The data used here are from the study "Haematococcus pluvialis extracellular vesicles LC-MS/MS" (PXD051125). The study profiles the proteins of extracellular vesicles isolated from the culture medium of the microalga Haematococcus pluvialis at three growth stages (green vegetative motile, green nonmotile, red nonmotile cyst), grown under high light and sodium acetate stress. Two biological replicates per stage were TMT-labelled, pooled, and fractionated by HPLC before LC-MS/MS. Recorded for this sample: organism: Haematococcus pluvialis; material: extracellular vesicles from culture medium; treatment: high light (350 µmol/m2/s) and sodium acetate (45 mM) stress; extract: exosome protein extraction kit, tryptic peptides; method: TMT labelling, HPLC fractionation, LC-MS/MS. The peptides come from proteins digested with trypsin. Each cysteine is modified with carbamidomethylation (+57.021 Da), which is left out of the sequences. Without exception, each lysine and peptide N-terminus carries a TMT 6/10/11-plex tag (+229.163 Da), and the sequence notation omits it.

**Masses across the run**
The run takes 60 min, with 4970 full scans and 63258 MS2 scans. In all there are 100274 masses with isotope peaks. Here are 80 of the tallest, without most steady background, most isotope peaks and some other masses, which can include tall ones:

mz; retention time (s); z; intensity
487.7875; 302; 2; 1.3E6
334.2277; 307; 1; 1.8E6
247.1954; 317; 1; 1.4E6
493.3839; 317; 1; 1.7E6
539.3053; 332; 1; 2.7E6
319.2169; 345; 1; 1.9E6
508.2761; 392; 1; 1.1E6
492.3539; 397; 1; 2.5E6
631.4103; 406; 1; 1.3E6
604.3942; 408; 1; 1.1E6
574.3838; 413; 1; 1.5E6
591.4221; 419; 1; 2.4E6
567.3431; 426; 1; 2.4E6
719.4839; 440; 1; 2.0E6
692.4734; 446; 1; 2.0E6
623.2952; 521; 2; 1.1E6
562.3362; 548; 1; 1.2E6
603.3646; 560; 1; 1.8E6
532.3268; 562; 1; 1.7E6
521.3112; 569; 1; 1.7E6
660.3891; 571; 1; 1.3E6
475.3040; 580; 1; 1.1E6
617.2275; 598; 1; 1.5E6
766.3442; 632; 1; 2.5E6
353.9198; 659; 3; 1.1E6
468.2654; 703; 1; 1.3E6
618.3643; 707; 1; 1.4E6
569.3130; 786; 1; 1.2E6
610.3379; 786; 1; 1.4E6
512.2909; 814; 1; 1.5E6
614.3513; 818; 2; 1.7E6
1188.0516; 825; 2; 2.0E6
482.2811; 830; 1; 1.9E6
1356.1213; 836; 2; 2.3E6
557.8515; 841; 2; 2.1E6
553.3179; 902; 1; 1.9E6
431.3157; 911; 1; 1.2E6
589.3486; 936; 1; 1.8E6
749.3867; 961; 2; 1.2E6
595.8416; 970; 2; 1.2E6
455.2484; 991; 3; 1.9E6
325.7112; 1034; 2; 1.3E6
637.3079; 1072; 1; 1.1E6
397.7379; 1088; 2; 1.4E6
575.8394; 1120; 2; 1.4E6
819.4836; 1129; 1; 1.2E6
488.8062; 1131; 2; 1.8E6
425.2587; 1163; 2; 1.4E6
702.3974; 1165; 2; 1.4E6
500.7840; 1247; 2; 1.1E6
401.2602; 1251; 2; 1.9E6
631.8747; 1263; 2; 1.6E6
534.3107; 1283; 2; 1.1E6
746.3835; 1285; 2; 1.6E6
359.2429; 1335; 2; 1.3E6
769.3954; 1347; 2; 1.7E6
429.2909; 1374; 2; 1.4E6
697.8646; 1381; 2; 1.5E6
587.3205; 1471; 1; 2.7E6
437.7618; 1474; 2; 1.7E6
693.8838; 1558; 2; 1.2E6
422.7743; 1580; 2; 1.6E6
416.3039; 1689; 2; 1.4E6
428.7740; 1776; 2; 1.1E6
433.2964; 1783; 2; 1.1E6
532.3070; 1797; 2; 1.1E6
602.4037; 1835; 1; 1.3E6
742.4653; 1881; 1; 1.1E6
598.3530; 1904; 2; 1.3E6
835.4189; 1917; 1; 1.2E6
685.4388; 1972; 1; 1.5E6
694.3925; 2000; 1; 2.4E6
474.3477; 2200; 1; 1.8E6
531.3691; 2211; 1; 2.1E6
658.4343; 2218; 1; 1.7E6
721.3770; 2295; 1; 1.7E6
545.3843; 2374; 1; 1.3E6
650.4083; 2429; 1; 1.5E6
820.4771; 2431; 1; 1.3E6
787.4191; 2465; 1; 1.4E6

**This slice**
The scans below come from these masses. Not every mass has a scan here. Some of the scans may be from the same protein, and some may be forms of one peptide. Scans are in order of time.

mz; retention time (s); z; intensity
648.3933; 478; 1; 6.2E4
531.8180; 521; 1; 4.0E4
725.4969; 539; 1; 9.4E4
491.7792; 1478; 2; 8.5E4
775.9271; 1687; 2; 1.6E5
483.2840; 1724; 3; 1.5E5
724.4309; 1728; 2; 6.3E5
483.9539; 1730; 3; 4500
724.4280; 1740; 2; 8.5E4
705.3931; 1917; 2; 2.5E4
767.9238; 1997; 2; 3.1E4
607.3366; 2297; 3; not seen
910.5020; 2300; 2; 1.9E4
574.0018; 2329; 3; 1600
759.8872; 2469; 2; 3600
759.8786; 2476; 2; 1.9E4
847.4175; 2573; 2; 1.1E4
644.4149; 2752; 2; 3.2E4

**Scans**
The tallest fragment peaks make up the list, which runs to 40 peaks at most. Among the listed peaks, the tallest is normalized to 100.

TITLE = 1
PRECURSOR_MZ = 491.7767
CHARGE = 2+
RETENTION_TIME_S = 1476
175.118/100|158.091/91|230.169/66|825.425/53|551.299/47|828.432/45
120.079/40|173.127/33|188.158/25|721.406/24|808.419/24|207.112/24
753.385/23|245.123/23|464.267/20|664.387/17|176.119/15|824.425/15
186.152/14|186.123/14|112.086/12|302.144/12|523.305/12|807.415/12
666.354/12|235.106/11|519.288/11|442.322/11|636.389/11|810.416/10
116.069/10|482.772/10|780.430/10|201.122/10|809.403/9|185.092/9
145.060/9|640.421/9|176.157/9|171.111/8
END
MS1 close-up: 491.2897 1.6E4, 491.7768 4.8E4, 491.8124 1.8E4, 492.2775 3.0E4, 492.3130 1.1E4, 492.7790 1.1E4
Hits: {"SFSLGSR": "probable, 90%"}
From: Chloroplast lumenal protein (HaLaN_03588, A0A699YZU9, Haematococcus lacustris)
Ions assigned: {"R-NH3 immonium": 112.086, "F immonium": 120.079, "internal-GS": 145.060, "y1-NH3": 158.091, "internal-LG": 171.111, "internal-SL-CO": 173.127, "y1": 175.118, "internal-SL": 201.122, "internal-FS-CO": 207.112, "whole tag": 230.169, "internal-FS": 235.106, "y2-NH3": 245.123, "y3-NH3": 302.144, "b2": 464.267, "precursor-H2O^2": 482.772, "y5": 519.288, "a3": 523.305, "b3": 551.299, "a4": 636.389, "b4": 664.387, "y6": 666.354, "b5": 721.406}

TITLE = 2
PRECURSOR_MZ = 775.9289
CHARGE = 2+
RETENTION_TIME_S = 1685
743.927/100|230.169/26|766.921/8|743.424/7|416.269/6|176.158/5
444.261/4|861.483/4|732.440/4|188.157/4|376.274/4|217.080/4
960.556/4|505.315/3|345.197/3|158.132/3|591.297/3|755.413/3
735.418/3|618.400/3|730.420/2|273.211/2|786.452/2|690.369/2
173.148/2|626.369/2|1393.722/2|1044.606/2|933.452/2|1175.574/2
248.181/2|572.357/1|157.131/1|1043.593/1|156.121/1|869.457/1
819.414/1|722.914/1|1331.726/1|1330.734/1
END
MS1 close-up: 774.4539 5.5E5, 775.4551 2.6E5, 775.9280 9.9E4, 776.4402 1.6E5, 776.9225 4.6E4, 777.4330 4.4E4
Hits: {"DVM[+15.9949]VENIEK": "secure, 99%"}
From: Uncharacterized protein (HaLaN_13487, A0A699Z4E6, Haematococcus lacustris)
Ions assigned: {"whole tag": 230.169, "b1": 345.197, "y1": 376.274, "a2": 416.269, "b2": 444.261, "y2": 505.315, "b3": 591.297, "y3": 618.400, "b4-CH4SO": 626.369, "b4": 690.369, "y4": 732.440, "precursor-CH4SO^2": 743.927, "b5-CH4SO": 755.413, "precursor-H2O^2": 766.921, "b5": 819.414, "y5": 861.483, "b6-CH4SO": 869.457, "b6": 933.452, "y6": 960.556, "y7-CH4SO": 1043.593, "y7-CH4SO M+1": 1044.606, "b8": 1175.574}

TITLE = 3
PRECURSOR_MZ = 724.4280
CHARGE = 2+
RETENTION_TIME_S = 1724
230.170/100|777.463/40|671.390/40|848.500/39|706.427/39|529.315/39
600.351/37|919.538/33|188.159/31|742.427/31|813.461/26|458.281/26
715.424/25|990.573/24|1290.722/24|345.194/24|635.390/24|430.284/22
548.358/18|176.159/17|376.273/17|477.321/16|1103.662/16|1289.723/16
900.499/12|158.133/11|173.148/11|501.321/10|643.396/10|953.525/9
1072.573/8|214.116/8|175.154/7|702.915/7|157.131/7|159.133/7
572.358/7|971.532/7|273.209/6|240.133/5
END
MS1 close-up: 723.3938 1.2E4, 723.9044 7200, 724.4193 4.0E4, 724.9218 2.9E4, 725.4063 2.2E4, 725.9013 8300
Hits: {"DLAAAAASATK": "secure, 99%"}
From: Uncharacterized protein (HaLaN_08755, A0A699YUP7, Haematococcus lacustris)
Ions assigned: {"internal-AAA": 214.116, "whole tag": 230.170, "b1": 345.194, "y1": 376.273, "a2": 430.284, "b2": 458.281, "y2": 477.321, "a3": 501.321, "b3": 529.315, "y3": 548.358, "a4": 572.358, "b4": 600.351, "y4": 635.390, "a5": 643.396, "b5": 671.390, "y5": 706.427, "precursor-H2O^2": 715.424, "b6": 742.427, "y6": 777.463, "b7": 813.461, "y7": 848.500, "b8": 900.499, "y8": 919.538, "b9-H2O": 953.525, "b9": 971.532, "y9": 990.573, "b10": 1072.573, "y10": 1103.662}

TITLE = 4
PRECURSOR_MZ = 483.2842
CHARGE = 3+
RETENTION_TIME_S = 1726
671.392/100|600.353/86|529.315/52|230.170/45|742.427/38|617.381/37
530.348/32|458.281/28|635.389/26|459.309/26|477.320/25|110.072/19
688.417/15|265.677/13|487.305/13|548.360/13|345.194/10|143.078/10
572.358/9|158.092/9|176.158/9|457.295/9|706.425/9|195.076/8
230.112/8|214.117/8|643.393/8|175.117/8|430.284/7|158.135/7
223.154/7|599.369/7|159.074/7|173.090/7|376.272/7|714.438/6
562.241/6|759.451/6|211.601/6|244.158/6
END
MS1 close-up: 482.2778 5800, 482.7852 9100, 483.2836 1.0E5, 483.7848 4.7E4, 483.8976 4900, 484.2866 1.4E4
Same neutral mass as scan 3, at another charge and at about the same time. The peaks in common include scan 3's b4, b5, b6, y1, y2, y3, y4 and y5.
Hits: {"DLAAAAASATK": "probable, 90%"}
From: Uncharacterized protein (HaLaN_08755, A0A699YUP7, Haematococcus lacustris)
Ions assigned: {"internal-AT": 173.090, "internal-AAA": 214.117, "internal-AAS": 230.112, "whole tag": 230.170, "y3-H2O^2": 265.677, "b1": 345.194, "y1": 376.272, "a2": 430.284, "b2": 458.281, "y2-H2O": 459.309, "y2": 477.320, "b3": 529.315, "y3-H2O": 530.348, "y3": 548.360, "a4": 572.358, "b4": 600.353, "y4-H2O": 617.381, "y4": 635.389, "a5": 643.393, "b5": 671.392, "y5-H2O": 688.417, "y5": 706.425, "b6": 742.427, "y6-H2O": 759.451}

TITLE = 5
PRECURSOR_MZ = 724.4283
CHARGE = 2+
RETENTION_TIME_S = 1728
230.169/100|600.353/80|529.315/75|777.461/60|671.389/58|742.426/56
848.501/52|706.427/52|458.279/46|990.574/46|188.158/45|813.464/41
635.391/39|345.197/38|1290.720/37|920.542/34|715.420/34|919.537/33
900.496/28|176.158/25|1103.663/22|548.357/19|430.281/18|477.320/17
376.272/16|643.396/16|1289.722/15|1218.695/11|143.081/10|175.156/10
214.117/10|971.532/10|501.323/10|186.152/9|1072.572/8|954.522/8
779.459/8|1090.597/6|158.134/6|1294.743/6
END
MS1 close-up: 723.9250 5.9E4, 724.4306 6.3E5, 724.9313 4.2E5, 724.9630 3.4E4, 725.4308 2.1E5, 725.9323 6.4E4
The same precursor as scan 3 and at about the same time. Shared peaks include that scan's y3, y4, y5, y6, y7, y8, y9 and y10.
Hits: {"DLAAAAASATK": "secure, 99%"}
From: Uncharacterized protein (HaLaN_08755, A0A699YUP7, Haematococcus lacustris)
Ions assigned: {"internal-AA": 143.081, "internal-AAA": 214.117, "whole tag": 230.169, "b1": 345.197, "y1": 376.272, "a2": 430.281, "b2": 458.279, "y2": 477.320, "a3": 501.323, "b3": 529.315, "y3": 548.357, "b4": 600.353, "y4": 635.391, "a5": 643.396, "b5": 671.389, "y5": 706.427, "precursor-H2O^2": 715.420, "b6": 742.426, "y6": 777.461, "b7": 813.464, "y7": 848.501, "b8": 900.496, "y8": 919.537, "y8 M+1": 920.542, "b9": 971.532, "y9": 990.574, "b10": 1072.572, "y10": 1103.663}

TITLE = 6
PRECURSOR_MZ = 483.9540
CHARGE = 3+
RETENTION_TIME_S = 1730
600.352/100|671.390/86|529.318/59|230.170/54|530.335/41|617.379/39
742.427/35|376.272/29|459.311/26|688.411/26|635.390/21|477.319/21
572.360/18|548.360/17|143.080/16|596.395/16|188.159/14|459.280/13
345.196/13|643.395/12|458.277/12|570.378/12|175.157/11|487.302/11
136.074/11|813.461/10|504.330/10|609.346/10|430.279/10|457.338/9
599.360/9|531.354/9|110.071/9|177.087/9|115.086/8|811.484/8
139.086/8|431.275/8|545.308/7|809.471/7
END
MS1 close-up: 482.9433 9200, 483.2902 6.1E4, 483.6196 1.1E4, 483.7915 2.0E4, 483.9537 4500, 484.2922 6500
Hits: {"DLAAAAASATK picked at isotope +2": "secure, 99%"}
From: Uncharacterized protein (HaLaN_08755, A0A699YUP7, Haematococcus lacustris)
Ions assigned: {"internal-AA-CO": 115.086, "internal-AA": 143.080, "whole tag": 230.170, "b1": 345.196, "y1": 376.272, "a2": 430.279, "b2": 458.277, "y2-H2O": 459.311, "y2": 477.319, "b3": 529.318, "y3": 548.360, "a4": 572.360, "b4": 600.352, "y4-H2O": 617.379, "y4": 635.390, "a5": 643.395, "b5": 671.390, "y5-H2O": 688.411, "b6": 742.427, "b7": 813.461}

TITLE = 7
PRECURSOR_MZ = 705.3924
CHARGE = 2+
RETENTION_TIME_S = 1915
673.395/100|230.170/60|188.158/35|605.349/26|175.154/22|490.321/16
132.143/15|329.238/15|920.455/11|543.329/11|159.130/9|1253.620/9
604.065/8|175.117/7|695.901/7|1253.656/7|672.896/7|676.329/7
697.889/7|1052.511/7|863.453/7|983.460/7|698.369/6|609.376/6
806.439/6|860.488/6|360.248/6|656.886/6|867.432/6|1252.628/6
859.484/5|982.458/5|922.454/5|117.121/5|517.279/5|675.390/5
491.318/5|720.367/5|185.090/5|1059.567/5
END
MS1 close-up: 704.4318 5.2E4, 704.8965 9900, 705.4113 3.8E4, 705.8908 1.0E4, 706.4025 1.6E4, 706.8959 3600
Hits: {"VVDFDDNK": "probable, 90%"}
From: phosphoenolpyruvate carboxykinase (ATP) (HaLaN_01175, A0A699Y8M7, Haematococcus lacustris)
Ions assigned: {"whole tag": 230.170, "b1": 329.238, "y2": 490.321, "b3": 543.329, "y3": 605.349, "y4": 720.367, "y5": 867.432, "b6": 920.455, "y6": 982.458, "y6 M+1": 983.460}

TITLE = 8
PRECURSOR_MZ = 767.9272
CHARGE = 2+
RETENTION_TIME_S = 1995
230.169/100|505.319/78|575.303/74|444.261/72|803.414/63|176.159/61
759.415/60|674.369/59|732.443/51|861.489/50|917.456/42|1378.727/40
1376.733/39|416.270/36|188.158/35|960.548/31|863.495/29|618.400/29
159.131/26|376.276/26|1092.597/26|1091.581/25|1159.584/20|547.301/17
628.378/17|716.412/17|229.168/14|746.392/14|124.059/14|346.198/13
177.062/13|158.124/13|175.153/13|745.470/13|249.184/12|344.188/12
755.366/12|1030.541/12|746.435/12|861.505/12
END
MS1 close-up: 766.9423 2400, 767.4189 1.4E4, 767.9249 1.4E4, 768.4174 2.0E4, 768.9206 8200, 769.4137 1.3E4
Relative to scan 2, the neutral mass is about 16.00 Da lighter. Recurring here: that scan's b2, y1, y2, y3, y4, y5 and y6. Moved by the same mass: that scan's b3 to 575.303, b4 to 674.369, b5 to 803.414, b6 to 917.456, b8 to 1159.584.
Hits: {"DVMVENIEK": "secure, 99%"}
From: Uncharacterized protein (HaLaN_13487, A0A699Z4E6, Haematococcus lacustris)
Ions assigned: {"whole tag": 230.169, "y1": 376.276, "a2": 416.270, "b2": 444.261, "y2": 505.319, "a3": 547.301, "b3": 575.303, "y3": 618.400, "b4": 674.369, "y4": 732.443, "precursor-NH3^2": 759.415, "b5": 803.414, "y5": 861.489, "b6": 917.456, "y6": 960.548, "b7": 1030.541, "y7": 1091.581, "b8": 1159.584}

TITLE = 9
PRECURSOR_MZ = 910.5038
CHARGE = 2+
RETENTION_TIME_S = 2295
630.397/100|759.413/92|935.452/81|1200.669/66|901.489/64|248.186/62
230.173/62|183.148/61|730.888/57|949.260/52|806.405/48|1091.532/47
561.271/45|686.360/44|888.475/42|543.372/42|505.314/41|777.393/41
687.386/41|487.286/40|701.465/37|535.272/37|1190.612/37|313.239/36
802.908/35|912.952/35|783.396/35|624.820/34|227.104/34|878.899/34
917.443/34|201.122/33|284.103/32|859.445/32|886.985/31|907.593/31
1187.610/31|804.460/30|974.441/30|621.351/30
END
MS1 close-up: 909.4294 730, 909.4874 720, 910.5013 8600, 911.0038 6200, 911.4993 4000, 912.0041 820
Hits: {"ILSSVGVEADDEK": "secure, 99%"}
From: 60S acidic ribosomal protein P2 (HaLaN_20224, A0A699ZL16, Haematococcus lacustris)
Ions assigned: {"y2": 505.314, "b3": 543.372, "b4": 630.397, "y5": 806.405, "precursor-H2O^2": 901.489, "y6-H2O": 917.443, "y6": 935.452, "y8": 1091.532, "y9": 1190.612, "b10": 1200.669}

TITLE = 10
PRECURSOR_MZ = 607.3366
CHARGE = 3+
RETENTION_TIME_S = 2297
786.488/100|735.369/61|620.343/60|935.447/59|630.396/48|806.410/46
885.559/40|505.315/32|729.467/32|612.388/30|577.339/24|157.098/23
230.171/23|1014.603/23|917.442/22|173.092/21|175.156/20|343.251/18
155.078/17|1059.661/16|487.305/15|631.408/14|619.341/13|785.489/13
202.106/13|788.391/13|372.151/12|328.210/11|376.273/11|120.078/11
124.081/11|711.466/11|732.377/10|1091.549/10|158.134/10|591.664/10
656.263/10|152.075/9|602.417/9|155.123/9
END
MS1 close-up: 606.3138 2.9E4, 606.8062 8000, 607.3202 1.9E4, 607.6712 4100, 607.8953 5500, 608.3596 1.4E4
Same neutral mass as scan 9, at another charge and at about the same time. Recurring here: scan 9's b4, y2, y5, y6 and y8.
Hits: {"ILSSVGVEADDEK": "secure, 99%"}
From: 60S acidic ribosomal protein P2 (HaLaN_20224, A0A699ZL16, Haematococcus lacustris)
Ions assigned: {"internal-VG": 157.098, "whole tag": 230.171, "b1": 343.251, "y1": 376.273, "y2-H2O": 487.305, "y2": 505.315, "b4-H2O": 612.388, "y3": 620.343, "b4": 630.396, "b5-H2O": 711.466, "b5": 729.467, "y4": 735.369, "b6": 786.488, "y5-H2O": 788.391, "y5": 806.410, "b7": 885.559, "y6-H2O": 917.442, "y6": 935.447, "b8": 1014.603, "y8": 1091.549}

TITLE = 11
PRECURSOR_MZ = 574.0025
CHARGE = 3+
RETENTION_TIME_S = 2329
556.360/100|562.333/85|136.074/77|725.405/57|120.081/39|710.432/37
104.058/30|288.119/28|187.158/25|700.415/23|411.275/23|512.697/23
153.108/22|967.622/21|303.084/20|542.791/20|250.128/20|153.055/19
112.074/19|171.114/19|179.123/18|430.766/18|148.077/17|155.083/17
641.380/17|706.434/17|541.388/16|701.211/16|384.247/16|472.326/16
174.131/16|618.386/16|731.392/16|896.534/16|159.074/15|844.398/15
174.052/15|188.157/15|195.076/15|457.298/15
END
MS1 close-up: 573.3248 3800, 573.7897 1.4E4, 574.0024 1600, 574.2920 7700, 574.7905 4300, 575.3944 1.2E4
Hits: {"NLVPGVSVYGEK": "secure, 98%"}
From: rRNA 2'-O-methyltransferase fibrillarin (HaLaN_04892, A0A699Z2U3, Haematococcus lacustris)
Ions assigned: {"Y immonium": 136.074, "b2": 457.298, "b3": 556.360, "y3": 562.333, "b5": 710.432, "y4": 725.405, "b7": 896.534}

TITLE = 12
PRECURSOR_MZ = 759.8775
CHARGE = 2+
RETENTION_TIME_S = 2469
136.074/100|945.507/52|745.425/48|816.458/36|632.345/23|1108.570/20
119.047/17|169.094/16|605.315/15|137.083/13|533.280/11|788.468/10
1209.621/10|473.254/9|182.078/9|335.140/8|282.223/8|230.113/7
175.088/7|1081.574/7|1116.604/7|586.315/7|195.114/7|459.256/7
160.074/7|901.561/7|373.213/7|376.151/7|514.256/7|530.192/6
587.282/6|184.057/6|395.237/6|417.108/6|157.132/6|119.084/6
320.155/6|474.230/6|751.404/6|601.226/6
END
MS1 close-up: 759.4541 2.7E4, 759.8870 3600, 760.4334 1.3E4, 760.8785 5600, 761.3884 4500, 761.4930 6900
Hits: {"DSTVLAEYTQY": "secure, 99%"}
From: Uncharacterized protein (HaLaN_13487, A0A699Z4E6, Haematococcus lacustris)
Ions assigned: {"Y immonium": 136.074, "y1": 182.078, "internal-TQ": 230.113, "b3": 533.280, "b4": 632.345, "b5": 745.425, "a6": 788.468, "b6": 816.458, "b7": 945.507, "b8": 1108.570, "b9": 1209.621}

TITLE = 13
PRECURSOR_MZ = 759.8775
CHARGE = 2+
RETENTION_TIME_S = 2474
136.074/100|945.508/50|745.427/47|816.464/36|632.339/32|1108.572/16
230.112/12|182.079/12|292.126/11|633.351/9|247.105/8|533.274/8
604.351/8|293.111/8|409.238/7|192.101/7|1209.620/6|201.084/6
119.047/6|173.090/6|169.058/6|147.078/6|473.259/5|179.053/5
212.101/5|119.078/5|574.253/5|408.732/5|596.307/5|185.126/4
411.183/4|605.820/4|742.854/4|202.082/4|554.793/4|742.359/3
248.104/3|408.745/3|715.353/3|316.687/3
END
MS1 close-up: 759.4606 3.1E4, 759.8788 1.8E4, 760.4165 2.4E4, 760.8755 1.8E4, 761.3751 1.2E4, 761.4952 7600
Same precursor as scan 12 and at about the same time. The peaks in common include that scan's b3, b4, b5, b6, b7, b8, b9 and y1.
Hits: {"DSTVLAEYTQY": "secure, 99%"}
From: Uncharacterized protein (HaLaN_13487, A0A699Z4E6, Haematococcus lacustris)
Ions assigned: {"Y immonium": 136.074, "internal-AE-CO": 173.090, "y1": 182.079, "internal-LA": 185.126, "internal-AE": 201.084, "internal-TQ-H2O": 212.101, "internal-TQ": 230.112, "y2-H2O": 292.126, "y2-NH3": 293.111, "y3": 411.183, "b3": 533.274, "y4": 574.253, "a4": 604.351, "b4": 632.339, "b5": 745.427, "b6": 816.464, "b7": 945.508, "b8": 1108.572, "b9": 1209.620}

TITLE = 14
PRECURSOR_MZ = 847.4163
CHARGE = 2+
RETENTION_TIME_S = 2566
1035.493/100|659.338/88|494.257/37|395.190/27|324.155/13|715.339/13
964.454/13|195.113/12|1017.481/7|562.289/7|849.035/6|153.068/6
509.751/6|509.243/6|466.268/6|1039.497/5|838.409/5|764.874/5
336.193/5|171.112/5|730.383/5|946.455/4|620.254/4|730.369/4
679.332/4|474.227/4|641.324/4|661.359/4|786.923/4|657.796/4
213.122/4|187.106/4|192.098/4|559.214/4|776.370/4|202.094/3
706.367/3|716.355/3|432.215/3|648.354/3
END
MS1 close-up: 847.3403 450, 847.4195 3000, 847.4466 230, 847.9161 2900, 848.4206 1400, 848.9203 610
Hits: {"ASCIDSTAPPEAVF": "probable, 90%"}
From: rRNA 2'-O-methyltransferase fibrillarin (HaLaN_04892, A0A699Z2U3, Haematococcus lacustris)
Ions assigned: {"internal-AV": 171.112, "internal-PP": 195.113, "internal-PPE": 324.155, "y3": 336.193, "internal-APPE": 395.190, "y5": 562.289, "y6-H2O": 641.324, "y6": 659.338, "b4": 661.359, "y7": 730.383, "b5": 776.370, "precursor-H2O^2": 838.409, "b7-H2O": 946.455, "b7": 964.454, "b8-H2O": 1017.481, "b8": 1035.493}

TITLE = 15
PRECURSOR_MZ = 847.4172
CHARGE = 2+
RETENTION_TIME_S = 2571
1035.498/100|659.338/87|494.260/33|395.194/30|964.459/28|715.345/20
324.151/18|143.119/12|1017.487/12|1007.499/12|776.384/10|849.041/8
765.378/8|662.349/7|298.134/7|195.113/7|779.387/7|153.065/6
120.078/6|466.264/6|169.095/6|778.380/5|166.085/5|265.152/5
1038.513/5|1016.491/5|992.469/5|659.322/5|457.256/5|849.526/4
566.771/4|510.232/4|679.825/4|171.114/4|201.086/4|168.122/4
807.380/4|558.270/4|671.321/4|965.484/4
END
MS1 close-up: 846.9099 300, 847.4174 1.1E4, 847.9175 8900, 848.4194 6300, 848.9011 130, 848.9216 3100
Same precursor as scan 14 and at about the same time. The peaks in common include scan 14's b5, b7, b8 and y6.
Hits: {"ASCIDSTAPPEAVF": "probable, 90%"}
From: rRNA 2'-O-methyltransferase fibrillarin (HaLaN_04892, A0A699Z2U3, Haematococcus lacustris)
Ions assigned: {"F immonium": 120.078, "internal-AV-CO": 143.119, "y1": 166.085, "internal-AP": 169.095, "internal-AV": 171.114, "internal-PP": 195.113, "internal-EA": 201.086, "y2": 265.152, "internal-APPE": 395.194, "internal-PPEAV": 494.260, "y6": 659.338, "b5": 776.384, "b7": 964.459, "a8": 1007.499, "b8-H2O": 1017.487, "b8": 1035.498}

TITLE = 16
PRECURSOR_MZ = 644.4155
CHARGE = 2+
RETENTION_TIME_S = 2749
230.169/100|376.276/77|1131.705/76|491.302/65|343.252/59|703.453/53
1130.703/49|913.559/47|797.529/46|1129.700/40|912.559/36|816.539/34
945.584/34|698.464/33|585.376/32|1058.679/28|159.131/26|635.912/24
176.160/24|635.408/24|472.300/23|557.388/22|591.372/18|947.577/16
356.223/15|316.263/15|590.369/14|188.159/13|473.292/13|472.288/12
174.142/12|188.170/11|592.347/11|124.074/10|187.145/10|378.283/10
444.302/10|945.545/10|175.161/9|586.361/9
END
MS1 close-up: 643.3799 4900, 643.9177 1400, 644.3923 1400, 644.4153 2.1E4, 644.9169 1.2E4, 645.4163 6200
Hits: {"IELLVDK": "secure, 98%"}
From: Uncharacterized protein (HaLaN_13487, A0A699Z4E6, Haematococcus lacustris)
Ions assigned: {"whole tag": 230.169, "b1": 343.252, "y1": 376.276, "a2": 444.302, "b2": 472.300, "y6^2": 473.292, "y2": 491.302, "a3": 557.388, "b3": 585.376, "y3": 590.369, "precursor-H2O^2": 635.408, "precursor-NH3^2": 635.912, "b4": 698.464, "y4": 703.453, "b5": 797.529, "y5": 816.539, "b6": 912.559, "y6": 945.584}

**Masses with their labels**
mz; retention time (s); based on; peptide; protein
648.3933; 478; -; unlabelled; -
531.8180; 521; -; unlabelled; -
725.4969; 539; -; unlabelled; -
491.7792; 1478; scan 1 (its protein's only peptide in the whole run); SFSLGSR; Chloroplast lumenal protein (A0A699YZU9) (rests on one peptide)
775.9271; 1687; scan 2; DVM[+15.9949]VENIEK; Uncharacterized protein (A0A699Z4E6)
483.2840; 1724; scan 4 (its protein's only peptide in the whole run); DLAAAAASATK; Uncharacterized protein (A0A699YUP7) (rests on one peptide)
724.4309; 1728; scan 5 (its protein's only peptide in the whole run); DLAAAAASATK; Uncharacterized protein (A0A699YUP7) (rests on one peptide)
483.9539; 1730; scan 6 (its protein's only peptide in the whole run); DLAAAAASATK picked at isotope +2; Uncharacterized protein (A0A699YUP7) (rests on one peptide)
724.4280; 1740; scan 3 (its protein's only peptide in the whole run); DLAAAAASATK; Uncharacterized protein (A0A699YUP7) (rests on one peptide)
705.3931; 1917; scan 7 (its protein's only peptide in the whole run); VVDFDDNK; phosphoenolpyruvate carboxykinase (ATP) (A0A699Y8M7) (rests on one peptide)
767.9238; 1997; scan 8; DVMVENIEK; Uncharacterized protein (A0A699Z4E6)
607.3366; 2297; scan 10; ILSSVGVEADDEK; 60S acidic ribosomal protein P2 (A0A699ZL16)
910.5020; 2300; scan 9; ILSSVGVEADDEK; 60S acidic ribosomal protein P2 (A0A699ZL16)
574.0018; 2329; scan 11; NLVPGVSVYGEK; rRNA 2'-O-methyltransferase fibrillarin (A0A699Z2U3)
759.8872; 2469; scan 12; DSTVLAEYTQY; Uncharacterized protein (A0A699Z4E6)
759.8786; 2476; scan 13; DSTVLAEYTQY; Uncharacterized protein (A0A699Z4E6)
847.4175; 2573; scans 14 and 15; ASCIDSTAPPEAVF; rRNA 2'-O-methyltransferase fibrillarin (A0A699Z2U3)
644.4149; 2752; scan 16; IELLVDK; Uncharacterized protein (A0A699Z4E6)

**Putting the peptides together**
- Scans 2, 8, 12, 13 and 16: 3 peptides of Uncharacterized protein (HaLaN_13487, A0A699Z4E6, Haematococcus lacustris). These scans cover residues 11-21, 101-109 and 117-123 of its 130 residues.
- Scans 11, 14 and 15: 2 peptides of rRNA 2'-O-methyltransferase fibrillarin (HaLaN_04892, A0A699Z2U3, Haematococcus lacustris). These scans cover residues 76-87 and 166-179 of its 221 residues.